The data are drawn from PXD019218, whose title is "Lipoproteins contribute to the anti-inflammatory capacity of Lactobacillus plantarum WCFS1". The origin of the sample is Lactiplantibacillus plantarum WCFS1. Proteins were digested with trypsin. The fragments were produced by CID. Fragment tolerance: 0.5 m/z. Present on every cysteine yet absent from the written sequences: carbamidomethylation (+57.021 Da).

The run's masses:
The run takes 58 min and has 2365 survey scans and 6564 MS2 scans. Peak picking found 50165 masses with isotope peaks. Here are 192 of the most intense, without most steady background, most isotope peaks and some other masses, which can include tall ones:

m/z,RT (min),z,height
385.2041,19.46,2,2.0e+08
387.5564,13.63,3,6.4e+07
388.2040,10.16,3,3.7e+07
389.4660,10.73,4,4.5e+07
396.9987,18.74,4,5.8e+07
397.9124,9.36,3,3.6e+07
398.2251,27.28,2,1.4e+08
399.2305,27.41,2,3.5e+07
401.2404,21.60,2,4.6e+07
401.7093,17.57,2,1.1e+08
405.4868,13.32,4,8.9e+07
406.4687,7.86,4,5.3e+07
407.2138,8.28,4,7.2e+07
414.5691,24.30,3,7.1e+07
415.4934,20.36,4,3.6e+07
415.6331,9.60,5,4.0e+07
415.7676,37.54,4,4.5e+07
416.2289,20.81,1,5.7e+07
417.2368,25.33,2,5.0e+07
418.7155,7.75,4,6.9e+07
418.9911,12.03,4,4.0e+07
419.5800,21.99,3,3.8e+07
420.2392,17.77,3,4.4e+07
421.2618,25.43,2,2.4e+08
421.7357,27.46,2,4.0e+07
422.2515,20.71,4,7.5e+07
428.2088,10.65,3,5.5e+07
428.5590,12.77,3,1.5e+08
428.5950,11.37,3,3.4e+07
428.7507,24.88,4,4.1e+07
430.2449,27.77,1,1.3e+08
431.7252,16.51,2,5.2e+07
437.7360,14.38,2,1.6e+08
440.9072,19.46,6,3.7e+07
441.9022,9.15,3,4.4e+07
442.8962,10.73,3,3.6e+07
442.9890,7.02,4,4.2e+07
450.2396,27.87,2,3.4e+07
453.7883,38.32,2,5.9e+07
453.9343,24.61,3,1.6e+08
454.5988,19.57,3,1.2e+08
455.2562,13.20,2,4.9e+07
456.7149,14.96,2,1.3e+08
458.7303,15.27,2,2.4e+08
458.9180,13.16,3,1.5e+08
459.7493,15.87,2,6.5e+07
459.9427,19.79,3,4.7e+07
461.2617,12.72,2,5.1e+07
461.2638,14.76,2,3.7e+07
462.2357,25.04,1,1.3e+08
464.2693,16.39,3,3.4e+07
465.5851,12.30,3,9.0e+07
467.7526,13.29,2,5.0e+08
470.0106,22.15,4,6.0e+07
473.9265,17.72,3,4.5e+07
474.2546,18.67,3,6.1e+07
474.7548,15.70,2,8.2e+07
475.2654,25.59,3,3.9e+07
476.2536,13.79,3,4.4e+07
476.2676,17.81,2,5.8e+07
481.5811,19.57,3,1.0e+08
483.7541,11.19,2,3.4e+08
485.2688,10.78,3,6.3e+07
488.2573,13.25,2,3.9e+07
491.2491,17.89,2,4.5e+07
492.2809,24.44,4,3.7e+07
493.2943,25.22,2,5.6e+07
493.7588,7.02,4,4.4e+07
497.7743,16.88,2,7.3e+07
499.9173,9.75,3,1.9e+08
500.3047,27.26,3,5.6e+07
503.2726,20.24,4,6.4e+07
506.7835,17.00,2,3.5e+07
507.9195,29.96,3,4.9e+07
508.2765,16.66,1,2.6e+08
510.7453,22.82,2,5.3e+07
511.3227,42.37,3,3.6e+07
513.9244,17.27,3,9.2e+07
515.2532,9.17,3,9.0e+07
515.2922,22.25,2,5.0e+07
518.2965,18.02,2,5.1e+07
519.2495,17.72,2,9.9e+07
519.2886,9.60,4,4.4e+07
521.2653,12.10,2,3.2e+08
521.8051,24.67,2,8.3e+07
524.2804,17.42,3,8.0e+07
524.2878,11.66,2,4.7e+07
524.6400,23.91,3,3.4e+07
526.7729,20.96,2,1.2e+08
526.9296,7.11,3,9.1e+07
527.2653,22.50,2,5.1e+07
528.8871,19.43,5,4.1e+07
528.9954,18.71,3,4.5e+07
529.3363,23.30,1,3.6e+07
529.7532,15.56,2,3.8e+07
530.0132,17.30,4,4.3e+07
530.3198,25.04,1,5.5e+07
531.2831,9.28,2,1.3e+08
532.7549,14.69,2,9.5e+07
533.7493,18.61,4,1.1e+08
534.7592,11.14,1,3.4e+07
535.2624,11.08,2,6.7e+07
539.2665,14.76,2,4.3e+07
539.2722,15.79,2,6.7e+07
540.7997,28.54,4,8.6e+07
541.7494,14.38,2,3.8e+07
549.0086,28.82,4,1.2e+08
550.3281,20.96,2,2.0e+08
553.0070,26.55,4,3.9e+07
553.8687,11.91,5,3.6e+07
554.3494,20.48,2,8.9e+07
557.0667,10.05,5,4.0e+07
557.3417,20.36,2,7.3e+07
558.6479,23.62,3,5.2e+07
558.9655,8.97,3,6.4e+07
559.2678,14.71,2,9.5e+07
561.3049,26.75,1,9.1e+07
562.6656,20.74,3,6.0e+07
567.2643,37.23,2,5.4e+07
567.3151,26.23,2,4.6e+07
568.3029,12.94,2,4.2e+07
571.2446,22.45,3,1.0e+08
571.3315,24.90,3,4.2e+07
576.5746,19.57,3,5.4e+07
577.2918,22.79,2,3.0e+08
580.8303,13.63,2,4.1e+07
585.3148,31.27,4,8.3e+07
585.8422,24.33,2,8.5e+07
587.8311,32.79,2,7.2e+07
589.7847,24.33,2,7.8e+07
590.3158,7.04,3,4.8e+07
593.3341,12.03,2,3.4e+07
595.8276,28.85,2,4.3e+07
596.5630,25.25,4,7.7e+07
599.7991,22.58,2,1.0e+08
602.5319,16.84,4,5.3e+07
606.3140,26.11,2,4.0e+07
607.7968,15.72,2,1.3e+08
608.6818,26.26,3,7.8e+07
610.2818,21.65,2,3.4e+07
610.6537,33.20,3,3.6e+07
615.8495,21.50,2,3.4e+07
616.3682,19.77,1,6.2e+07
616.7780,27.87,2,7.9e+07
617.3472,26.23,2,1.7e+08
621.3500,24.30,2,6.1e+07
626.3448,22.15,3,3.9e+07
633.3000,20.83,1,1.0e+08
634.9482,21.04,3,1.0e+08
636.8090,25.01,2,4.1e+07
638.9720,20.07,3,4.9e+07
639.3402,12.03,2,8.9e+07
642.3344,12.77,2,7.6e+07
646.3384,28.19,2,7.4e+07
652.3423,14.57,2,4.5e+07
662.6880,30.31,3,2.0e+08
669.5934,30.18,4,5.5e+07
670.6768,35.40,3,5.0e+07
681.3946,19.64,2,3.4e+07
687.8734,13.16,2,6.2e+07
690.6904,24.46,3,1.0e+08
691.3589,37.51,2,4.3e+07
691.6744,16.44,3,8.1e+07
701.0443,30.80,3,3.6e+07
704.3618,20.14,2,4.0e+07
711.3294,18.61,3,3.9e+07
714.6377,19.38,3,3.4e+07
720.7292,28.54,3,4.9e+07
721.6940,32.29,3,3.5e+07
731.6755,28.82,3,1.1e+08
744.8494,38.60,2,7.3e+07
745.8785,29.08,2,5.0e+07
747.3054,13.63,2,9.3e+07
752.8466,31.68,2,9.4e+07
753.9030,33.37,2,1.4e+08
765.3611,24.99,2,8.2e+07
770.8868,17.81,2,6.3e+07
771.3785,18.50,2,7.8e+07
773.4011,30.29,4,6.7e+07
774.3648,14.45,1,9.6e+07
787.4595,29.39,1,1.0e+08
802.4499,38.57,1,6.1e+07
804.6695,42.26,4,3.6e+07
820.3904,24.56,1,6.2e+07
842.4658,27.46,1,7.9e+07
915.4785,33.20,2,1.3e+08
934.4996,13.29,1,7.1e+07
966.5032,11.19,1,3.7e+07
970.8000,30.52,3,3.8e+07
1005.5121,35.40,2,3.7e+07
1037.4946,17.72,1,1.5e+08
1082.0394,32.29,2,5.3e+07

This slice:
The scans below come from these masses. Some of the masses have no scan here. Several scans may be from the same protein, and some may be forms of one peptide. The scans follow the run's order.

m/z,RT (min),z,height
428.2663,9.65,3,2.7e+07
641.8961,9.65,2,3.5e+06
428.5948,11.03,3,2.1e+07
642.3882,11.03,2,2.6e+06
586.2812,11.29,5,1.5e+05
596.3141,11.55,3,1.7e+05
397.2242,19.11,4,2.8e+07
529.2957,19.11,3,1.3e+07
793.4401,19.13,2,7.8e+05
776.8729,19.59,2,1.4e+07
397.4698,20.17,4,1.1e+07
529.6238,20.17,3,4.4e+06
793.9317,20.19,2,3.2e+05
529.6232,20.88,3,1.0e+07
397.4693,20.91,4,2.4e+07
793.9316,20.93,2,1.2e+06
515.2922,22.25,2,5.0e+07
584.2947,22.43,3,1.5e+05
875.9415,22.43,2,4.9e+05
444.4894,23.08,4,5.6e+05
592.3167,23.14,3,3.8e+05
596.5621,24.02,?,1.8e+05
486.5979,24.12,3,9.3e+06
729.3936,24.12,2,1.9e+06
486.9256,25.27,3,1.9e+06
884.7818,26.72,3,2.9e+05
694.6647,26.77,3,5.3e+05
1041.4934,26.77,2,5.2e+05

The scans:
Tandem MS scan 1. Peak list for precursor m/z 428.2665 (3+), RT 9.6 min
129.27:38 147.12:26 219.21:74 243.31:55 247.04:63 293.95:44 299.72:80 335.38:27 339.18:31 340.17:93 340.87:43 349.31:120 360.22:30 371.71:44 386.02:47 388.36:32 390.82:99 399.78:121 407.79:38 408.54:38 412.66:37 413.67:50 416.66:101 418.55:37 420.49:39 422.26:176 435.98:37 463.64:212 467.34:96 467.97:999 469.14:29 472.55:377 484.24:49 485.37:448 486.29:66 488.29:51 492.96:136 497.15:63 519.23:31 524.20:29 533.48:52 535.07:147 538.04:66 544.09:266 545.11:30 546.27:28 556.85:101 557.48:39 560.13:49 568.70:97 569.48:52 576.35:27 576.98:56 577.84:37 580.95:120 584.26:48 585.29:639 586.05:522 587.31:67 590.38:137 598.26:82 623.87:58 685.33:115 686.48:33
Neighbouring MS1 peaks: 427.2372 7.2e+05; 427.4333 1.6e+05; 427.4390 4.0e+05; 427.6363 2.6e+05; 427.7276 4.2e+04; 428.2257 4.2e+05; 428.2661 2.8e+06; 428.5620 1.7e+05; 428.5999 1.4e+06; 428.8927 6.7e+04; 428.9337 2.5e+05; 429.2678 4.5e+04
Potential peptides: {"LGKNGKVTPGIAK": "99%"}
Annotation:
129.27 38 ?
147.12 26 y1+
219.21 74 ?
243.31 55 ?
247.04 63 ?
293.95 44 ?
299.72 80 ?
335.38 27 ?
339.18 31 ?
340.17 93 b7-H2O++
340.87 43 ?
349.31 120 b7++
360.22 30 ?
371.71 44 ?
386.02 47 ?
388.36 32 ?
390.82 99 b8-H2O++ or y12+++
399.78 121 b8++
407.79 38 ?
408.54 38 ?
412.66 37 ?
413.67 50 ?
416.66 101 ?
418.55 37 ?
420.49 39 ?
422.26 176 p-H2O+++
435.98 37 ?
463.64 212 ?
467.34 96 ?
467.97 999 b10-H2O++
469.14 29 ?
472.55 377 ?
484.24 49 ?
485.37 448 y5+
486.29 66 y5+ M+1
488.29 51 ?
492.96 136 y10++
497.15 63 ?
519.23 31 ?
524.20 29 ?
533.48 52 ?
535.07 147 ?
538.04 66 ?
544.09 266 ?
545.11 30 ?
546.27 28 ?
556.85 101 y11++
557.48 39 ?
560.13 49 ?
568.70 97 b12++
569.48 52 ?
576.35 27 ?
576.98 56 ?
577.84 37 ?
580.95 120 ?
584.26 48 ?
585.29 639 y12++
586.05 522 ?
587.31 67 ?
590.38 137 ?
598.26 82 b6+
623.87 58 ?
685.33 115 y7+
686.48 33 y7+ M+1

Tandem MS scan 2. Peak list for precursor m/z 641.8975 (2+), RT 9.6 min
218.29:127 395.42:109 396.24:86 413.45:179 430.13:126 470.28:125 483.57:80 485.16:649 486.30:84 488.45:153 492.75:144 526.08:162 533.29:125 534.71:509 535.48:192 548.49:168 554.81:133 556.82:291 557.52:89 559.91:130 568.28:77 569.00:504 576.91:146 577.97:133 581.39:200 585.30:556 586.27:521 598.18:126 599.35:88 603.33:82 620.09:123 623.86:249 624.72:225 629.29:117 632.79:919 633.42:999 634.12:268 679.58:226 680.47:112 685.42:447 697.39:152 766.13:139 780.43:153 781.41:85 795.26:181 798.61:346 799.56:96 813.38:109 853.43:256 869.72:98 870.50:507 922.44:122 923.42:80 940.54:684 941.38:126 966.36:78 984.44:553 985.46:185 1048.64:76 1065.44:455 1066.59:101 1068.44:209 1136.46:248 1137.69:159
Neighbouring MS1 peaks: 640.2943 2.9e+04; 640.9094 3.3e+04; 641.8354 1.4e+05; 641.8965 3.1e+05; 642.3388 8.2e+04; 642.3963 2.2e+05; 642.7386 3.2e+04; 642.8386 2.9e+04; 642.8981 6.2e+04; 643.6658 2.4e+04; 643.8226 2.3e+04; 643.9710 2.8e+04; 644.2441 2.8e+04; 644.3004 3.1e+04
Same neutral mass as scan 1, in a different charge state and at about the same time. Recurring here: scan 1's b6+, b12++, y5+, y7+, y10++, y11++ and y12++.
Potential peptides: {"LGKNGKVTPGIAK": "99%"}
Annotation:
218.29 127 y2+
395.42 109 ?
396.24 86 ?
413.45 179 ?
430.13 126 ?
470.28 125 b5+
483.57 80 ?
485.16 649 y5+
486.30 84 y5+ M+1
488.45 153 ?
492.75 144 y10++
526.08 162 ?
533.29 125 ?
534.71 509 ?
535.48 192 ?
548.49 168 ?
554.81 133 ?
556.82 291 y11++
557.52 89 ?
559.91 130 ?
568.28 77 y6-H2O+
569.00 504 b12++
576.91 146 ?
577.97 133 ?
581.39 200 ?
585.30 556 y12++
586.27 521 y6+
598.18 126 b6+
599.35 88 ?
603.33 82 ?
620.09 123 ?
623.86 249 ?
624.72 225 ?
629.29 117 ?
632.79 919 p-H2O++
633.42 999 ?
634.12 268 ?
679.58 226 ?
680.47 112 ?
685.42 447 y7+
697.39 152 b7+
766.13 139 ?
780.43 153 b8-H2O+
781.41 85 b8-H2O+ M+1
795.26 181 ?
798.61 346 b8+
799.56 96 b8+ M+1
813.38 109 y8+
853.43 256 y9-NH3+
869.72 98 ?
870.50 507 y9+
922.44 122 ?
923.42 80 ?
940.54 684 ?
941.38 126 ?
966.36 78 y10-H2O+
984.44 553 y10+
985.46 185 y10+ M+1
1048.64 76 b11-NH3+
1065.44 455 b11+
1066.59 101 b11+ M+1
1068.44 209 ?
1136.46 248 b12+
1137.69 159 ?

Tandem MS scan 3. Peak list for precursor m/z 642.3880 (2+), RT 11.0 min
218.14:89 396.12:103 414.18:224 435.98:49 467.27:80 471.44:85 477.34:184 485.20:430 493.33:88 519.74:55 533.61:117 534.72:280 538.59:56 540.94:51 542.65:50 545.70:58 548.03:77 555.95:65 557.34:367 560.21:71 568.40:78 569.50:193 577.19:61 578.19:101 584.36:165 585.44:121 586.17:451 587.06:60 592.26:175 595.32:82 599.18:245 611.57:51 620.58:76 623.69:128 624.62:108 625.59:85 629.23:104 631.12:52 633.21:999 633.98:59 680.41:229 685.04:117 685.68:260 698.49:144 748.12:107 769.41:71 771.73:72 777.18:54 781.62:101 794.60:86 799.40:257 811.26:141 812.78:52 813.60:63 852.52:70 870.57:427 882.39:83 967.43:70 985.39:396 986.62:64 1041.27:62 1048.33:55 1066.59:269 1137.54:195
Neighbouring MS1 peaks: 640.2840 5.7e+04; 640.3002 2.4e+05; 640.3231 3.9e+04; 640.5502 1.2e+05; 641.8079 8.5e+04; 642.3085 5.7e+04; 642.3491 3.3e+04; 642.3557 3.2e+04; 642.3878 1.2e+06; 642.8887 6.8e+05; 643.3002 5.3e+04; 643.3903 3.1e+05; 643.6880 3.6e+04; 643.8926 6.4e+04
Relative to scan 2, the neutral mass is about 0.98 Da heavier. Shared peaks include that scan's y2+, y5+, y6+, y8+ and y9+.
Potential peptides: {"LGKN[Deamidated]GKVTPGIAK": "99%"}
Annotation:
218.14 89 y2+
396.12 103 b4-H2O+
414.18 224 b4+
435.98 49 y9++
467.27 80 y5-H2O+
471.44 85 ?
477.34 184 b10++
485.20 430 y5+
493.33 88 y10++
519.74 55 ?
533.61 117 ?
534.72 280 ?
538.59 56 ?
540.94 51 ?
542.65 50 ?
545.70 58 ?
548.03 77 ?
555.95 65 ?
557.34 367 y11++
560.21 71 ?
568.40 78 y6-H2O+
569.50 193 ?
577.19 61 ?
578.19 101 ?
584.36 165 ?
585.44 121 ?
586.17 451 y6+
587.06 60 y6+ M+1
592.26 175 ?
595.32 82 ?
599.18 245 b6+
611.57 51 ?
620.58 76 ?
623.69 128 ?
624.62 108 ?
625.59 85 ?
629.23 104 ?
631.12 52 ?
633.21 999 p-H2O++
633.98 59 ?
680.41 229 b7-H2O+
685.04 117 ?
685.68 260 ?
698.49 144 b7+
748.12 107 ?
769.41 71 ?
771.73 72 ?
777.18 54 ?
781.62 101 ?
794.60 86 ?
799.40 257 b8+
811.26 141 ?
812.78 52 ?
813.60 63 y8+
852.52 70 y9-H2O+
870.57 427 y9+
882.39 83 ?
967.43 70 y10-H2O+
985.39 396 y10+
986.62 64 ?
1041.27 62 ?
1048.33 55 ?
1066.59 269 b11+
1137.54 195 b12+

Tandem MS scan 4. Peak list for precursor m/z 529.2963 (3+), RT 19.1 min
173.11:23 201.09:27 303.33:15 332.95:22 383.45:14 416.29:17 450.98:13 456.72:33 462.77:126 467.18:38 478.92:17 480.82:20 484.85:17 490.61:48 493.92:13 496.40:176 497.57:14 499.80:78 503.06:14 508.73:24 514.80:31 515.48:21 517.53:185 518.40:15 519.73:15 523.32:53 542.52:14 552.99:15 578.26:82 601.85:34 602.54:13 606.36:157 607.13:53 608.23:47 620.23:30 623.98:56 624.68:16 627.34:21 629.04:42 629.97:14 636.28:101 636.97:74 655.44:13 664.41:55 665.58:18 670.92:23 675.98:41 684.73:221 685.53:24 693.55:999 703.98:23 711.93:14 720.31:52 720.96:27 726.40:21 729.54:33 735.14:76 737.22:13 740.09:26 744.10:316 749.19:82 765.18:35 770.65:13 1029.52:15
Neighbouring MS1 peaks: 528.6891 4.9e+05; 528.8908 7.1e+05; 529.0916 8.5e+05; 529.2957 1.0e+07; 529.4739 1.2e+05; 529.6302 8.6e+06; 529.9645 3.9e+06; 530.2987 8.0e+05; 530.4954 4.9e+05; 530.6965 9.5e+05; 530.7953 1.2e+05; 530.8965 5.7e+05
Potential peptides: {"VTNGGKTYTFTLRK": "99%"}
Annotation:
173.11 23 a2+
201.09 27 b2+
303.33 15 ?
332.95 22 y5++
383.45 14 ?
416.29 17 ?
450.98 13 ?
456.72 33 ?
462.77 126 y12+++
467.18 38 ?
478.92 17 ?
480.82 20 ?
484.85 17 ?
490.61 48 ?
493.92 13 ?
496.40 176 y13+++
497.57 14 ?
499.80 78 ?
503.06 14 ?
508.73 24 ?
514.80 31 ?
515.48 21 y8++
517.53 185 y4+
518.40 15 y4+ M+1
519.73 15 ?
523.32 53 ?
542.52 14 ?
552.99 15 ?
578.26 82 ?
601.85 34 ?
602.54 13 ?
606.36 157 ?
607.13 53 ?
608.23 47 ?
620.23 30 ?
623.98 56 ?
624.68 16 ?
627.34 21 ?
629.04 42 ?
629.97 14 ?
636.28 101 y11++
636.97 74 ?
655.44 13 ?
664.41 55 y5+
665.58 18 y5+ M+1
670.92 23 ?
675.98 41 ?
684.73 221 y12-H2O++ or y12-NH3++
685.53 24 ?
693.55 999 y12++
703.98 23 ?
711.93 14 ?
720.31 52 b13++
720.96 27 ?
726.40 21 ?
729.54 33 ?
735.14 76 ?
737.22 13 ?
740.09 26 ?
744.10 316 y13++
749.19 82 ?
765.18 35 ?
770.65 13 ?
1029.52 15 ?

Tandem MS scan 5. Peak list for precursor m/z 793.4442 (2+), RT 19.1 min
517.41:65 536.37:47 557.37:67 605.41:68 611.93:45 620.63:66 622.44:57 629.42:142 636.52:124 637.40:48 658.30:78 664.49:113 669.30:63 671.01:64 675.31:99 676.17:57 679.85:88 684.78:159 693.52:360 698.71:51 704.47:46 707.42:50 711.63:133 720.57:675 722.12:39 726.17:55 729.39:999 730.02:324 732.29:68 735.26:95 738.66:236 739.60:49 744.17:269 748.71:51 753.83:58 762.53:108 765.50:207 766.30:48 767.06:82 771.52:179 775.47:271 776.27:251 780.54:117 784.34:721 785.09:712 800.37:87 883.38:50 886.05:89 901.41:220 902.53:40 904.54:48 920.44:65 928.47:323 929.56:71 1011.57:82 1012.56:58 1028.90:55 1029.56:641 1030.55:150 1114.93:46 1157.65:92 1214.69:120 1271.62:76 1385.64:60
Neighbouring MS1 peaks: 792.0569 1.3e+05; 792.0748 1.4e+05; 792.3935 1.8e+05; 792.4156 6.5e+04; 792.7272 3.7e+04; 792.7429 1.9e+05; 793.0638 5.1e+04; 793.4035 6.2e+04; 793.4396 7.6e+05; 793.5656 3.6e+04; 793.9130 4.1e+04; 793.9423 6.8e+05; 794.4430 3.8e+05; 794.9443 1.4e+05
The same neutral mass as scan 4, in a different charge state and at about the same time. Shared peaks include that scan's b13++, y4+, y5+, y11++, y12++ and y13++.
Potential peptides: {"VTNGGKTYTFTLRK": "99%"}
Annotation:
517.41 65 y4+
536.37 47 ?
557.37 67 b6+
605.41 68 ?
611.93 45 ?
620.63 66 ?
622.44 57 ?
629.42 142 ?
636.52 124 y11++
637.40 48 ?
658.30 78 b7+
664.49 113 y5+
669.30 63 ?
671.01 64 ?
675.31 99 ?
676.17 57 ?
679.85 88 ?
684.78 159 ?
693.52 360 y12++
698.71 51 ?
704.47 46 ?
707.42 50 ?
711.63 133 ?
720.57 675 b13++
722.12 39 ?
726.17 55 ?
729.39 999 ?
730.02 324 ?
732.29 68 ?
735.26 95 ?
738.66 236 ?
739.60 49 ?
744.17 269 y13++
748.71 51 ?
753.83 58 ?
762.53 108 ?
765.50 207 y6+
766.30 48 y6+ M+1
767.06 82 ?
771.52 179 ?
775.47 271 ?
776.27 251 ?
780.54 117 ?
784.34 721 p-H2O++
785.09 712 ?
800.37 87 ?
883.38 50 ?
886.05 89 ?
901.41 220 ?
902.53 40 ?
904.54 48 b9-H2O+
920.44 65 ?
928.47 323 y7+
929.56 71 y7+ M+1
1011.57 82 y8-H2O+
1012.56 58 ?
1028.90 55 ?
1029.56 641 y8+
1030.55 150 y8+ M+1
1114.93 46 ?
1157.65 92 y9+
1214.69 120 y10+
1271.62 76 y11+
1385.64 60 ?

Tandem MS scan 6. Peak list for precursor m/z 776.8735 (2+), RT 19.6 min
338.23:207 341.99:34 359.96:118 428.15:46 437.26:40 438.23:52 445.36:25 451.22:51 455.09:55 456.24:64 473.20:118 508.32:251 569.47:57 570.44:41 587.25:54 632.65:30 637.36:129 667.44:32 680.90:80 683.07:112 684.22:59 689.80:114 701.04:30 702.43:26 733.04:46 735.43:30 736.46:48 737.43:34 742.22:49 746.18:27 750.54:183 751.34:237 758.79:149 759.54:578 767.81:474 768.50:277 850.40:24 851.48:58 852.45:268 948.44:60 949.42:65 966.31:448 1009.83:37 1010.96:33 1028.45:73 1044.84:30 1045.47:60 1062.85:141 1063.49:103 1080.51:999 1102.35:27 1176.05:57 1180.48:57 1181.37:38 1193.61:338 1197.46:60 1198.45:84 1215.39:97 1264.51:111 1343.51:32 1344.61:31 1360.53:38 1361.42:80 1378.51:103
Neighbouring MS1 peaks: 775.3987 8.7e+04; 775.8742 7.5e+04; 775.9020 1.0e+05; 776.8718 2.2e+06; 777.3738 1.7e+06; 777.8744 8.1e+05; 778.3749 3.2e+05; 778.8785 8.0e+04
Potential peptides: {"SSNALNNTNEGLYR": "99%"}
Annotation:
338.23 207 y2+
341.99 34 b4-H2O+
359.96 118 b4+
428.15 46 ?
437.26 40 ?
438.23 52 ?
445.36 25 a5+
451.22 51 y3+
455.09 55 b5-H2O+
456.24 64 b5-NH3+
473.20 118 b5+
508.32 251 y4+
569.47 57 ?
570.44 41 ?
587.25 54 b6+
632.65 30 ?
637.36 129 y5+
667.44 32 ?
680.90 80 y12-H2O++
683.07 112 ?
684.22 59 ?
689.80 114 y12++
701.04 30 ?
702.43 26 ?
733.04 46 ?
735.43 30 ?
736.46 48 ?
737.43 34 ?
742.22 49 ?
746.18 27 ?
750.54 183 ?
751.34 237 y6+
758.79 149 ?
759.54 578 ?
767.81 474 p-H2O++
768.50 277 ?
850.40 24 ?
851.48 58 ?
852.45 268 y7+
948.44 60 y8-H2O+
949.42 65 y8-NH3+
966.31 448 y8+
1009.83 37 ?
1010.96 33 ?
1028.45 73 b10-NH3+
1044.84 30 ?
1045.47 60 b10+
1062.85 141 ?
1063.49 103 y9-NH3+
1080.51 999 y9+
1102.35 27 b11+
1176.05 57 ?
1180.48 57 ?
1181.37 38 ?
1193.61 338 y10+
1197.46 60 b12-H2O+
1198.45 84 b12-NH3+
1215.39 97 b12+
1264.51 111 y11+
1343.51 32 ?
1344.61 31 ?
1360.53 38 ?
1361.42 80 ?
1378.51 103 b13+ or y12+

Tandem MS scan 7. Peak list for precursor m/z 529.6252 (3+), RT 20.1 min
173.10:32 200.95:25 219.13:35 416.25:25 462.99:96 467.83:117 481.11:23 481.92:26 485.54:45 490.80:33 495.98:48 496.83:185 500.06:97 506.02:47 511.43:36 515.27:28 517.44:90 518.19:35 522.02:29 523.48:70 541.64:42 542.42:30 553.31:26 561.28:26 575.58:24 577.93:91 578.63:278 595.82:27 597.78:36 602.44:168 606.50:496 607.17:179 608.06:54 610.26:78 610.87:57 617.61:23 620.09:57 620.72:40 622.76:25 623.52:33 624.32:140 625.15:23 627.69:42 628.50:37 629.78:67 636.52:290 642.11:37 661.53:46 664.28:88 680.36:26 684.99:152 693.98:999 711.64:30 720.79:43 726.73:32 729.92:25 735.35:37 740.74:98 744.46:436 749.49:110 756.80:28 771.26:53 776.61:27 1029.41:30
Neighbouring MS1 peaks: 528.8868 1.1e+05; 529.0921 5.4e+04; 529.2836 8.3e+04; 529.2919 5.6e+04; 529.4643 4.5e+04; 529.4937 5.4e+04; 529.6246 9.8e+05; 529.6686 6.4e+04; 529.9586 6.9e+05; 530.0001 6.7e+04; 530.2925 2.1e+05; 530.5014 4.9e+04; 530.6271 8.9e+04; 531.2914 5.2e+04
Relative to scan 5, this peptide measures about 0.98 Da heavier. Recurring here: scan 5's y4+, y5+, y11++, y12++ and y13++.
Potential peptides: {"VTN[Deamidated]GGKTYTFTLRK": "95%"}
Annotation:
173.10 32 a2+
200.95 25 ?
219.13 35 ?
416.25 25 y3+
462.99 96 ?
467.83 117 ?
481.11 23 ?
481.92 26 ?
485.54 45 ?
490.80 33 ?
495.98 48 ?
496.83 185 y13+++
500.06 97 ?
506.02 47 ?
511.43 36 ?
515.27 28 y8++
517.44 90 y4+
518.19 35 ?
522.02 29 ?
523.48 70 ?
541.64 42 ?
542.42 30 ?
553.31 26 ?
561.28 26 ?
575.58 24 ?
577.93 91 ?
578.63 278 ?
595.82 27 ?
597.78 36 ?
602.44 168 ?
606.50 496 ?
607.17 179 ?
608.06 54 ?
610.26 78 ?
610.87 57 ?
617.61 23 ?
620.09 57 ?
620.72 40 ?
622.76 25 ?
623.52 33 ?
624.32 140 ?
625.15 23 ?
627.69 42 ?
628.50 37 ?
629.78 67 ?
636.52 290 y11++
642.11 37 ?
661.53 46 ?
664.28 88 y5+
680.36 26 ?
684.99 152 y12-H2O++
693.98 999 y12++
711.64 30 ?
720.79 43 ?
726.73 32 ?
729.92 25 ?
735.35 37 ?
740.74 98 ?
744.46 436 y13++
749.49 110 ?
756.80 28 ?
771.26 53 ?
776.61 27 ?
1029.41 30 ?

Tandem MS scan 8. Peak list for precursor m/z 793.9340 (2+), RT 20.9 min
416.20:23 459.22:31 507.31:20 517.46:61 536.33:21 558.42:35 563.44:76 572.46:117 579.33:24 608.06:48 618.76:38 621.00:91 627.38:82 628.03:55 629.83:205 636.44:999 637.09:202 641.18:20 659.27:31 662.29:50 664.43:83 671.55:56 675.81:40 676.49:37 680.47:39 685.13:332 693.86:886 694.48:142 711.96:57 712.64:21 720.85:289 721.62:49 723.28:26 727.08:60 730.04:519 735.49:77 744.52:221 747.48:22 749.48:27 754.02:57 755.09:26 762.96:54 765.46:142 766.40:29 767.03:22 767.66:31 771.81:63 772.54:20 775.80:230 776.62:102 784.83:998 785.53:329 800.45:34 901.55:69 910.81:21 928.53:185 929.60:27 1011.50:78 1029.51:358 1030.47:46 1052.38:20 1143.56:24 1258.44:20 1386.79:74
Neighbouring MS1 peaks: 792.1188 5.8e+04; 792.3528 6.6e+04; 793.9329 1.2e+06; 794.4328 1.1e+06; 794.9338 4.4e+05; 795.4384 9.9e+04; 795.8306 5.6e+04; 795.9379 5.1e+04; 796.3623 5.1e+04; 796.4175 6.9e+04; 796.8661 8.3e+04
The same neutral mass as scan 7, in a different charge state. Shared peaks include scan 7's y3+, y4+, y5+, y11++, y12++ and y13++.
Potential peptides: {"VTN[Deamidated]GGKTYTFTLRK": "95%"}
Annotation:
416.20 23 y3+
459.22 31 ?
507.31 20 ?
517.46 61 y4+
536.33 21 ?
558.42 35 b6+
563.44 76 ?
572.46 117 ?
579.33 24 y9++
608.06 48 ?
618.76 38 ?
621.00 91 ?
627.38 82 y11-H2O++
628.03 55 ?
629.83 205 ?
636.44 999 y11++
637.09 202 ?
641.18 20 ?
659.27 31 b7+
662.29 50 ?
664.43 83 y5+
671.55 56 ?
675.81 40 ?
676.49 37 ?
680.47 39 ?
685.13 332 ?
693.86 886 y12++
694.48 142 ?
711.96 57 ?
712.64 21 ?
720.85 289 b13++
721.62 49 ?
723.28 26 ?
727.08 60 ?
730.04 519 ?
735.49 77 ?
744.52 221 y13++
747.48 22 y6-H2O+
749.48 27 ?
754.02 57 ?
755.09 26 ?
762.96 54 ?
765.46 142 y6+
766.40 29 y6+ M+1
767.03 22 ?
767.66 31 ?
771.81 63 ?
772.54 20 ?
775.80 230 ?
776.62 102 ?
784.83 998 p-H2O++
785.53 329 ?
800.45 34 ?
901.55 69 ?
910.81 21 ?
928.53 185 y7+
929.60 27 y7+ M+1
1011.50 78 y8-H2O+
1029.51 358 y8+
1030.47 46 y8+ M+1
1052.38 20 ?
1143.56 24 a11+
1258.44 20 ?
1386.79 74 y12+

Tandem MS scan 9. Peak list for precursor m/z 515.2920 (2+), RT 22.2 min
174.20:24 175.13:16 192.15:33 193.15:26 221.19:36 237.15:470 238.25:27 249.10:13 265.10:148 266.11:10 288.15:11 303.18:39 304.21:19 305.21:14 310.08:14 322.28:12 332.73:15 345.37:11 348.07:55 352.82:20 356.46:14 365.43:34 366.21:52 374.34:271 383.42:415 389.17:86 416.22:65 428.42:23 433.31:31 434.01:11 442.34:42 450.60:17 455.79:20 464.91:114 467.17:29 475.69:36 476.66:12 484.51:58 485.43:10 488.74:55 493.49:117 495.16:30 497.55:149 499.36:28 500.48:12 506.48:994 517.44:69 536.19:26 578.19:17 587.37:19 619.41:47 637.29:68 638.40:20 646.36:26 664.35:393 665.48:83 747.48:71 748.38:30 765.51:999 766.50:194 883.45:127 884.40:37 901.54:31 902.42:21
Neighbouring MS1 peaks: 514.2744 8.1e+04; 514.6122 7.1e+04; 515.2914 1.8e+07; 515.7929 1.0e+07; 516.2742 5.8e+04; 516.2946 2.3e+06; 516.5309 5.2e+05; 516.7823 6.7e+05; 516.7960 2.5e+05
Compared with scan 5, this peptide measures about 556.30 Da lighter. The peaks in common include scan 5's y4+, y5+ and y6+.
Potential peptides: {"TYTFTLRK": "99%"}
Annotation:
174.20 24 ?
175.13 16 ?
192.15 33 ?
193.15 26 ?
221.19 36 ?
237.15 470 a2+
238.25 27 ?
249.10 13 ?
265.10 148 b2+
266.11 10 ?
288.15 11 ?
303.18 39 y2+
304.21 19 ?
305.21 14 ?
310.08 14 ?
322.28 12 ?
332.73 15 ?
345.37 11 ?
348.07 55 b3-H2O+
352.82 20 ?
356.46 14 ?
365.43 34 ?
366.21 52 b3+
374.34 271 y6-H2O++
383.42 415 y6++
389.17 86 ?
416.22 65 y3+
428.42 23 ?
433.31 31 ?
434.01 11 ?
442.34 42 ?
450.60 17 ?
455.79 20 ?
464.91 114 y7++
467.17 29 ?
475.69 36 ?
476.66 12 ?
484.51 58 ?
485.43 10 ?
488.74 55 ?
493.49 117 ?
495.16 30 b4-H2O+
497.55 149 ?
499.36 28 y4-H2O+
500.48 12 y4-H2O+ M+1
506.48 994 p-H2O++
517.44 69 y4+
536.19 26 ?
578.19 17 ?
587.37 19 ?
619.41 47 ?
637.29 68 ?
638.40 20 ?
646.36 26 y5-H2O+
664.35 393 y5+
665.48 83 y5+ M+1
747.48 71 y6-H2O+
748.38 30 ?
765.51 999 y6+
766.50 194 y6+ M+1
883.45 127 b7+
884.40 37 b7+ M+1
901.54 31 ?
902.42 21 ?

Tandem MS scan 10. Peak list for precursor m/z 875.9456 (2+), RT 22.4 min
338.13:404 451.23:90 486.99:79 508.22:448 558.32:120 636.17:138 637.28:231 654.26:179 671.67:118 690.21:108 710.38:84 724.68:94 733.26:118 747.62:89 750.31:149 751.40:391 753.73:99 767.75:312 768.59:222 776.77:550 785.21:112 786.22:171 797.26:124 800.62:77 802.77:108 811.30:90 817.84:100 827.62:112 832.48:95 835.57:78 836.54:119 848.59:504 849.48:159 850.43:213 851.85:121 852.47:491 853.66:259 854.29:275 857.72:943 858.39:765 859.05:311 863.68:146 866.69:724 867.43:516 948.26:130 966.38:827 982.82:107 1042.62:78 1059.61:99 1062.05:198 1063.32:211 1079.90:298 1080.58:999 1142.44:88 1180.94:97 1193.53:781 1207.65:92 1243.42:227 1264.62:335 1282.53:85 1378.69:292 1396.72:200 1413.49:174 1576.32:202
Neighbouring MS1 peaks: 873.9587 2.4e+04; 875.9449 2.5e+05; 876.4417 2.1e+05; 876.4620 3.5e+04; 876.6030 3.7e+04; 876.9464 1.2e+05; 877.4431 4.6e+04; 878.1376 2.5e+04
Compared with scan 6, this peptide measures about 198.14 Da heavier. Recurring here: that scan's y4+, y5+, y6+, y7+, y8+, y9+, y10+ and y11+. Shifted by that mass: that scan's b4+ to 558.32 (b6+ here), b10+ to 1243.42 (b12+ here).
Potential peptides: {"VVSSNALNNTNEGLYR": "99%"}
Annotation:
338.13 404 y2+
451.23 90 y3+
486.99 79 ?
508.22 448 y4+
558.32 120 b6+
636.17 138 ?
637.28 231 y5+
654.26 179 b7-NH3+
671.67 118 ?
690.21 108 ?
710.38 84 ?
724.68 94 ?
733.26 118 y13++ or y6-H2O+
747.62 89 ?
750.31 149 ?
751.40 391 y6+
753.73 99 ?
767.75 312 ?
768.59 222 ?
776.77 550 y14++
785.21 112 ?
786.22 171 ?
797.26 124 ?
800.62 77 ?
802.77 108 ?
811.30 90 ?
817.84 100 ?
827.62 112 ?
832.48 95 ?
835.57 78 ?
836.54 119 ?
848.59 504 ?
849.48 159 ?
850.43 213 ?
851.85 121 ?
852.47 491 y7+
853.66 259 y7+ M+1
854.29 275 ?
857.72 943 ?
858.39 765 ?
859.05 311 ?
863.68 146 ?
866.69 724 p-H2O++
867.43 516 ?
948.26 130 ?
966.38 827 y8+
982.82 107 ?
1042.62 78 ?
1059.61 99 ?
1062.05 198 ?
1063.32 211 ?
1079.90 298 ?
1080.58 999 y9+
1142.44 88 ?
1180.94 97 ?
1193.53 781 y10+
1207.65 92 ?
1243.42 227 b12+
1264.62 335 y11+
1282.53 85 b13-H2O+
1378.69 292 y12+
1396.72 200 b14-NH3+
1413.49 174 ?
1576.32 202 ?

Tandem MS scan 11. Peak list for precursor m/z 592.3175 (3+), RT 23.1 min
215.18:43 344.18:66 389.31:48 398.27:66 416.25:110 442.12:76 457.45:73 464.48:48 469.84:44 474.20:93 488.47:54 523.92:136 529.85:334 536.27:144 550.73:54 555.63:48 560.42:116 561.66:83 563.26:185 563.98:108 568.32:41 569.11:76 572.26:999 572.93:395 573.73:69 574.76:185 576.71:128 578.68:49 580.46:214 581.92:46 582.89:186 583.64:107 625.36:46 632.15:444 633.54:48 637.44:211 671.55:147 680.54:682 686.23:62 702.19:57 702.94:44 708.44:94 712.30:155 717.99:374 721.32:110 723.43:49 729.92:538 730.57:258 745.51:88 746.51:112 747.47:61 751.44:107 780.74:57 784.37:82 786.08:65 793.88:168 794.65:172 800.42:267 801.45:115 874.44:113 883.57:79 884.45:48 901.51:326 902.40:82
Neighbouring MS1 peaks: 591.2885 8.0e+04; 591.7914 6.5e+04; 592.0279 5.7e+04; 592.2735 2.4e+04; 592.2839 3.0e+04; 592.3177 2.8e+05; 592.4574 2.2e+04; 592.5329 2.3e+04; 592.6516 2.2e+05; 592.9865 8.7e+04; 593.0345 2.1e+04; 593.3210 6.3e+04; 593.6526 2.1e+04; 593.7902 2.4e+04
Potential peptides: {"STKVTN[Deamidated]GGKTYTFTLR": "95%"}
Annotation:
215.18 43 ?
344.18 66 ?
389.31 48 y3+
398.27 66 b4-H2O+
416.25 110 b4+
442.12 76 ?
457.45 73 ?
464.48 48 ?
469.84 44 ?
474.20 93 ?
488.47 54 b10++
523.92 136 ?
529.85 334 y14+++
536.27 144 y4+
550.73 54 ?
555.63 48 ?
560.42 116 ?
561.66 83 ?
563.26 185 y10-H2O++ or y15+++
563.98 108 ?
568.32 41 ?
569.11 76 ?
572.26 999 y10++
572.93 395 ?
573.73 69 ?
574.76 185 ?
576.71 128 ?
578.68 49 ?
580.46 214 ?
581.92 46 ?
582.89 186 ?
583.64 107 ?
625.36 46 ?
632.15 444 ?
633.54 48 ?
637.44 211 y5+
671.55 147 ?
680.54 682 y12++
686.23 62 ?
702.19 57 ?
702.94 44 ?
708.44 94 ?
712.30 155 ?
717.99 374 ?
721.32 110 ?
723.43 49 ?
729.92 538 y13++
730.57 258 ?
745.51 88 ?
746.51 112 ?
747.47 61 ?
751.44 107 ?
780.74 57 ?
784.37 82 ?
786.08 65 ?
793.88 168 y14++
794.65 172 ?
800.42 267 y6+
801.45 115 y6+ M+1
874.44 113 b9+
883.57 79 ?
884.45 48 ?
901.51 326 y7+
902.40 82 y7+ M+1

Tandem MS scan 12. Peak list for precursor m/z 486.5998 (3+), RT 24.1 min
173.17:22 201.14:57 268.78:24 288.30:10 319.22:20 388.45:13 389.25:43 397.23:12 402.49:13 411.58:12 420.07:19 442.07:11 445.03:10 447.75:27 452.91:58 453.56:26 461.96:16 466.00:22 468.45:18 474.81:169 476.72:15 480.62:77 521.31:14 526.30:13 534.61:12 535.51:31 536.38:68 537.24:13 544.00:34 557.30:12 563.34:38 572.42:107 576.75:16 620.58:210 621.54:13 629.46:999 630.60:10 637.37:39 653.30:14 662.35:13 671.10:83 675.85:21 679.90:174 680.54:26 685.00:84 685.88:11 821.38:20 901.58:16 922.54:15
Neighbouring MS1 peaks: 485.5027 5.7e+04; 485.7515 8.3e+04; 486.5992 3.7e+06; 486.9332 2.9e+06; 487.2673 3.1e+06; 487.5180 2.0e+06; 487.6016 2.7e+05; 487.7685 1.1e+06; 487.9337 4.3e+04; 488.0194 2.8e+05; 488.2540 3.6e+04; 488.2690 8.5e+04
Compared with scan 4, the neutral mass is about 128.09 Da lighter. Shared peaks include scan 4's b2+. Shifted by that mass, divided by the ion's charge: that scan's y4+ to 389.25 (y3+ here), y5+ to 536.38 (y4+ here), y5++ to 268.78 (y4++ here), y11++ to 572.42 (y10++ here), y12++ to 629.46 (y11++ here).
Potential peptides: {"VTNGGKTYTFTLR": "99%"}
Annotation:
173.17 22 a2+
201.14 57 b2+
268.78 24 y4++
288.30 10 ?
319.22 20 ?
388.45 13 ?
389.25 43 y3+
397.23 12 ?
402.49 13 ?
411.58 12 ?
420.07 19 ?
442.07 11 ?
445.03 10 ?
447.75 27 ?
452.91 58 ?
453.56 26 ?
461.96 16 ?
466.00 22 ?
468.45 18 ?
474.81 169 ?
476.72 15 ?
480.62 77 p-H2O+++
521.31 14 ?
526.30 13 ?
534.61 12 ?
535.51 31 ?
536.38 68 y4+
537.24 13 y4+ M+1
544.00 34 y9++
557.30 12 b6+
563.34 38 y10-H2O++
572.42 107 y10++
576.75 16 ?
620.58 210 y11-H2O++
621.54 13 ?
629.46 999 y11++
630.60 10 ?
637.37 39 y5+
653.30 14 ?
662.35 13 ?
671.10 83 y12-H2O++
675.85 21 ?
679.90 174 y12++
680.54 26 ?
685.00 84 ?
685.88 11 ?
821.38 20 b8+
901.58 16 ?
922.54 15 ?

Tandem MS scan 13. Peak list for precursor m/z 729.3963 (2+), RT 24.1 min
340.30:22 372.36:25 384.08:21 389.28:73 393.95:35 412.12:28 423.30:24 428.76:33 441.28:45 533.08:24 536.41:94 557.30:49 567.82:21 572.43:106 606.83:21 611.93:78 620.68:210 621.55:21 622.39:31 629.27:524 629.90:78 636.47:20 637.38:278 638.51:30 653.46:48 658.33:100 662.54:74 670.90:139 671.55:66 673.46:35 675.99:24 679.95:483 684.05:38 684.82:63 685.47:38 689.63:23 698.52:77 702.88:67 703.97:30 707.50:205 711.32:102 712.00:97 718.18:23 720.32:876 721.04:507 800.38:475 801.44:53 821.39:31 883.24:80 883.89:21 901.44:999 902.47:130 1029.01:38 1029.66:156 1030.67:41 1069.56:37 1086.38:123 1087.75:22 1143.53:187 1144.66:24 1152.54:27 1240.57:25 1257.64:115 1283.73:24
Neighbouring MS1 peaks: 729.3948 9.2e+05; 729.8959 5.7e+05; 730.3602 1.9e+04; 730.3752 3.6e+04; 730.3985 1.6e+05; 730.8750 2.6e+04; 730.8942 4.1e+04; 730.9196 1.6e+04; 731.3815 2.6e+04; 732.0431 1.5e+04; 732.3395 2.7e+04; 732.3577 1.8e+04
Same neutral mass as scan 12, in a different charge state and at about the same time. Recurring here: that scan's b6+, b8+, y3+, y4+, y5+, y10++, y11++ and y12++.
Potential peptides: {"VTNGGKTYTFTLR": "99%"}
Annotation:
340.30 22 ?
372.36 25 ?
384.08 21 ?
389.28 73 y3+
393.95 35 ?
412.12 28 b5-NH3+
423.30 24 ?
428.76 33 ?
441.28 45 ?
533.08 24 ?
536.41 94 y4+
557.30 49 b6+
567.82 21 ?
572.43 106 y10++
606.83 21 ?
611.93 78 ?
620.68 210 ?
621.55 21 ?
622.39 31 ?
629.27 524 y11++
629.90 78 ?
636.47 20 ?
637.38 278 y5+
638.51 30 y5+ M+1
653.46 48 ?
658.33 100 b7+
662.54 74 ?
670.90 139 y12-H2O++
671.55 66 ?
673.46 35 ?
675.99 24 ?
679.95 483 y12++
684.05 38 ?
684.82 63 ?
685.47 38 ?
689.63 23 ?
698.52 77 ?
702.88 67 ?
703.97 30 ?
707.50 205 ?
711.32 102 ?
712.00 97 ?
718.18 23 ?
720.32 876 p-H2O++
721.04 507 ?
800.38 475 y6+
801.44 53 y6+ M+1
821.39 31 b8+
883.24 80 ?
883.89 21 ?
901.44 999 y7+
902.47 130 y7+ M+1
1029.01 38 ?
1029.66 156 y8+
1030.67 41 y8+ M+1
1069.56 37 ?
1086.38 123 y9+
1087.75 22 ?
1143.53 187 y10+
1144.66 24 y10+ M+1
1152.54 27 b11-H2O+
1240.57 25 y11-NH3+
1257.64 115 y11+
1283.73 24 b12+

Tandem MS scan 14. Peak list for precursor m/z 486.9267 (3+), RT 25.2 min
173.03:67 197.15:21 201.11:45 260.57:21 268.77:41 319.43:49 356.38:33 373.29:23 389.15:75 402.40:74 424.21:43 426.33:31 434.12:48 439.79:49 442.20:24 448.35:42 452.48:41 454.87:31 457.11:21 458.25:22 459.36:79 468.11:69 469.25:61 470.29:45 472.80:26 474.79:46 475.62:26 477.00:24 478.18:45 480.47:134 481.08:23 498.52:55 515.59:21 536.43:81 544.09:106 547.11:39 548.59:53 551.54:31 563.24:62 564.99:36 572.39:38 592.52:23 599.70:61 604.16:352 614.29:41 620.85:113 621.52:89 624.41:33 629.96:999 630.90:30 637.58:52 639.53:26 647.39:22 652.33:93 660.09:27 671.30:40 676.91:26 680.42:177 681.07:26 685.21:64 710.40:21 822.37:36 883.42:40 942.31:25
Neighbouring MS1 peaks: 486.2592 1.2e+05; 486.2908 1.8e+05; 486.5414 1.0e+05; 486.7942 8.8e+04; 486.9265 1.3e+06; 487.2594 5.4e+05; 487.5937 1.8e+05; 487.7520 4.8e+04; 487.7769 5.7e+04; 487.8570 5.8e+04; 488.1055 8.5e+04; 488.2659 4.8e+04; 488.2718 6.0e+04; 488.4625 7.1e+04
Compared with scan 13, this peptide measures about 0.98 Da heavier. Shared peaks include that scan's y4+, y5+, y10++ and y12++.
Potential peptides: {"VTN[Deamidated]GGKTYTFTLR": "95%"}
Annotation:
173.03 67 ?
197.15 21 ?
201.11 45 b2+
260.57 21 ?
268.77 41 ?
319.43 49 ?
356.38 33 ?
373.29 23 b4+
389.15 75 ?
402.40 74 ?
424.21 43 ?
426.33 31 ?
434.12 48 ?
439.79 49 ?
442.20 24 ?
448.35 42 ?
452.48 41 ?
454.87 31 ?
457.11 21 ?
458.25 22 ?
459.36 79 ?
468.11 69 ?
469.25 61 ?
470.29 45 ?
472.80 26 ?
474.79 46 ?
475.62 26 ?
477.00 24 ?
478.18 45 ?
480.47 134 ?
481.08 23 ?
498.52 55 ?
515.59 21 ?
536.43 81 y4+
544.09 106 y9++
547.11 39 ?
548.59 53 ?
551.54 31 ?
563.24 62 ?
564.99 36 ?
572.39 38 y10++
592.52 23 ?
599.70 61 ?
604.16 352 ?
614.29 41 ?
620.85 113 y11-H2O++
621.52 89 ?
624.41 33 ?
629.96 999 y11++
630.90 30 ?
637.58 52 y5+
639.53 26 ?
647.39 22 ?
652.33 93 ?
660.09 27 ?
671.30 40 ?
676.91 26 ?
680.42 177 y12++
681.07 26 ?
685.21 64 ?
710.40 21 ?
822.37 36 b8+
883.42 40 ?
942.31 25 ?

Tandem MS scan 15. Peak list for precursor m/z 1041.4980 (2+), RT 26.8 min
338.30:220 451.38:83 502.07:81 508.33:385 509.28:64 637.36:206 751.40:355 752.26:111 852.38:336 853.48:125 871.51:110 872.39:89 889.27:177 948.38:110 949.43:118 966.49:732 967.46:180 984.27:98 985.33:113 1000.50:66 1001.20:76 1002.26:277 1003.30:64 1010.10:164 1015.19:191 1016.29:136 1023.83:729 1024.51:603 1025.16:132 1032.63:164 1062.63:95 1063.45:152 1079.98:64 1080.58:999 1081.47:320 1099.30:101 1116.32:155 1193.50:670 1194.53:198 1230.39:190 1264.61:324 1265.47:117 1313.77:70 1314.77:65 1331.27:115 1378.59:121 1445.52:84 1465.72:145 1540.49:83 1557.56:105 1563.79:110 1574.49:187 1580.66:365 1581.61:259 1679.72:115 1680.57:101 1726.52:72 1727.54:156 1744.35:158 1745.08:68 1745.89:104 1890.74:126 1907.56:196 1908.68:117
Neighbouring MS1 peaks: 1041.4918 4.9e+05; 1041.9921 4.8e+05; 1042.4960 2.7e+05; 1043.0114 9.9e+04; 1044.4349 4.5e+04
Against scan 10, the neutral mass is about 331.10 Da heavier. The peaks in common include that scan's y5+, y6+, y7+, y8+, y9+, y10+, y11+ and y12+. Moved by the same mass: that scan's b6+ to 889.27 (b9+ here), b12+ to 1574.49 (b15+ here).
Potential peptides: {"STDVVS[Formyl]SNALNNTNEGLYR": "85%", "STDVVSS[Formyl]NALNNTNEGLYR": "5%"}
The doubt is over which residue is modified.
Annotation under the best match:
338.30 220 y2+
451.38 83 y3+
502.07 81 b5+
508.33 385 y4+
509.28 64 y4+ M+1
637.36 206 y5+
751.40 355 y6+
752.26 111 y6+ M+1
852.38 336 y7+
853.48 125 y7+ M+1
871.51 110 ?
872.39 89 ?
889.27 177 b9+
948.38 110 y8-H2O+
949.43 118 y8-NH3+
966.49 732 y8+
967.46 180 y8+ M+1
984.27 98 b10-H2O+
985.33 113 b10-NH3+
1000.50 66 ?
1001.20 76 ?
1002.26 277 b10+
1003.30 64 b10+ M+1
1010.10 164 ?
1015.19 191 ?
1016.29 136 ?
1023.83 729 ?
1024.51 603 ?
1025.16 132 ?
1032.63 164 p-H2O++
1062.63 95 ?
1063.45 152 y9-NH3+
1079.98 64 ?
1080.58 999 y9+
1081.47 320 y9+ M+1
1099.30 101 b11-NH3+
1116.32 155 b11+
1193.50 670 y10+
1194.53 198 y10+ M+1
1230.39 190 b12+
1264.61 324 y11+
1265.47 117 y11+ M+1
1313.77 70 b13-H2O+
1314.77 65 b13-H2O+ M+1
1331.27 115 ?
1378.59 121 y12+
1445.52 84 b14+
1465.72 145 y13+
1540.49 83 ?
1557.56 105 b15-NH3+
1563.79 110 ?
1574.49 187 b15+
1580.66 365 y14+
1581.61 259 y14+ M+1
1679.72 115 y15+
1680.57 101 y15+ M+1
1726.52 72 b17-H2O+
1727.54 156 ?
1744.35 158 ?
1745.08 68 ?
1745.89 104 ?
1890.74 126 b18-NH3+
1907.56 196 b18+
1908.68 117 b18+ M+1

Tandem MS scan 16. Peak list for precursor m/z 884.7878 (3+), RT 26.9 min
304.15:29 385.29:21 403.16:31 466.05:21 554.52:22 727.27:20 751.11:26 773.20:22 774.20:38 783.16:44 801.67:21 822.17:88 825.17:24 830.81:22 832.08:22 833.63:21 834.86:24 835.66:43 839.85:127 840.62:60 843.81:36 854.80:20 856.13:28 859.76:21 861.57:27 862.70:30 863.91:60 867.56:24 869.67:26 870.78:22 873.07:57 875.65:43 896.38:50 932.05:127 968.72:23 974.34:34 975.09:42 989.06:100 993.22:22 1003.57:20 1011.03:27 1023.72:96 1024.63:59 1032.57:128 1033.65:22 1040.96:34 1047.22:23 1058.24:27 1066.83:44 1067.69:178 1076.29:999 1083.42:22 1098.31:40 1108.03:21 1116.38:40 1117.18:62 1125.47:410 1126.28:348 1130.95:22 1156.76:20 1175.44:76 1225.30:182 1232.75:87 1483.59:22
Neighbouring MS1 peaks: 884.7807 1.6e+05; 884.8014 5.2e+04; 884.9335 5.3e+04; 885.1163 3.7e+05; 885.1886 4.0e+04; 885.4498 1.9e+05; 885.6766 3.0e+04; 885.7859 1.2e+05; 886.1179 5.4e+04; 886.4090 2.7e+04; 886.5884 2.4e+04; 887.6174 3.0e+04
Potential peptides: {"STDVVSSNALNNTNEGLYRLGKN[Deamidated]GK": "65%", "STDVVSSNALNN[Deamidated]TNEGLYRLGKNGK": "10%", "STDVVSSNALNNTN[Deamidated]EGLYRLGKNGK": "10%", "something else": "15%"}
The doubt is over which residue is modified.
Annotation under the best match:
304.15 29 b3+
385.29 21 ?
403.16 31 b4+
466.05 21 ?
554.52 22 ?
727.27 20 ?
751.11 26 ?
773.20 22 ?
774.20 38 ?
783.16 44 y14++
801.67 21 ?
822.17 88 y23+++
825.17 24 ?
830.81 22 ?
832.08 22 ?
833.63 21 ?
834.86 24 ?
835.66 43 ?
839.85 127 y15++
840.62 60 ?
843.81 36 ?
854.80 20 ?
856.13 28 ?
859.76 21 ?
861.57 27 b9+
862.70 30 ?
863.91 60 ?
867.56 24 ?
869.67 26 ?
870.78 22 ?
873.07 57 ?
875.65 43 ?
896.38 50 y16++
932.05 127 y17++
968.72 23 ?
974.34 34 b10+
975.09 42 ?
989.06 100 y18++
993.22 22 ?
1003.57 20 ?
1011.03 27 ?
1023.72 96 y19-H2O++
1024.63 59 ?
1032.57 128 y19++ or y9-NH3+
1033.65 22 ?
1040.96 34 ?
1047.22 23 ?
1058.24 27 ?
1066.83 44 ?
1067.69 178 ?
1076.29 999 y20++
1083.42 22 ?
1098.31 40 ?
1108.03 21 ?
1116.38 40 ?
1117.18 62 ?
1125.47 410 y21++
1126.28 348 ?
1130.95 22 ?
1156.76 20 ?
1175.44 76 ?
1225.30 182 b23++
1232.75 87 y23++
1483.59 22 ?

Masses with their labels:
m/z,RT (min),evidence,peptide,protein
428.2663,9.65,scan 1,LGKNGKVTPGIAK,oppA
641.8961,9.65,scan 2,LGKNGKVTPGIAK,oppA
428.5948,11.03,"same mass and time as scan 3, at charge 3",LGKN[Deamidated]GKVTPGIAK,oppA
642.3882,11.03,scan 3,LGKN[Deamidated]GKVTPGIAK,oppA
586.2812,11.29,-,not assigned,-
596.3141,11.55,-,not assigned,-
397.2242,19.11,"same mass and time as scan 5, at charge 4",VTNGGKTYTFTLRK,oppA
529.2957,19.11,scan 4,VTNGGKTYTFTLRK,oppA
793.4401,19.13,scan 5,VTNGGKTYTFTLRK,oppA
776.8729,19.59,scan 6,SSNALNNTNEGLYR,oppA
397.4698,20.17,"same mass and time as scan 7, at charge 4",VTN[Deamidated]GGKTYTFTLRK,oppA
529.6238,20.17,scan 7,VTN[Deamidated]GGKTYTFTLRK,oppA
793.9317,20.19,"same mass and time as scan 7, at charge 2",VTN[Deamidated]GGKTYTFTLRK,oppA
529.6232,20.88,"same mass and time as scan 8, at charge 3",VTN[Deamidated]GGKTYTFTLRK,oppA
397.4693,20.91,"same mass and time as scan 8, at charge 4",VTN[Deamidated]GGKTYTFTLRK,oppA
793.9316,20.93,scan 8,VTN[Deamidated]GGKTYTFTLRK,oppA
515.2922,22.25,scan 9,TYTFTLRK,oppA
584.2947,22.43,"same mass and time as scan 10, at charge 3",VVSSNALNNTNEGLYR,oppA
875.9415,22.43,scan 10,VVSSNALNNTNEGLYR,oppA
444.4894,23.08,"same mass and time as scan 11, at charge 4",STKVTN[Deamidated]GGKTYTFTLR,oppA
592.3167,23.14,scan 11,STKVTN[Deamidated]GGKTYTFTLR,oppA
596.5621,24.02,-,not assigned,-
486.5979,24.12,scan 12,VTNGGKTYTFTLR,oppA
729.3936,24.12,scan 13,VTNGGKTYTFTLR,oppA
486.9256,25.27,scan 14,VTN[Deamidated]GGKTYTFTLR,oppA
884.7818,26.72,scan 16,STDVVSSNALNNTNEGLYRLGKN[Deamidated]GK (site uncertain),oppA
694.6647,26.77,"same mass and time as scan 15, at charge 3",STDVVS[Formyl]SNALNNTNEGLYR (site uncertain),oppA
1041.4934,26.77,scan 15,STDVVS[Formyl]SNALNNTNEGLYR (site uncertain),oppA

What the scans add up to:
- Scans 1, 2, 3, 4, 5, 6, 7, 8, 9, 10, 11, 12, 13, 14, 15 and 16: 9 peptides of Oligopeptide ABC transporter, substrate binding protein (oppA, F9UN51). These scans cover residues 52-100 of its 547 residues.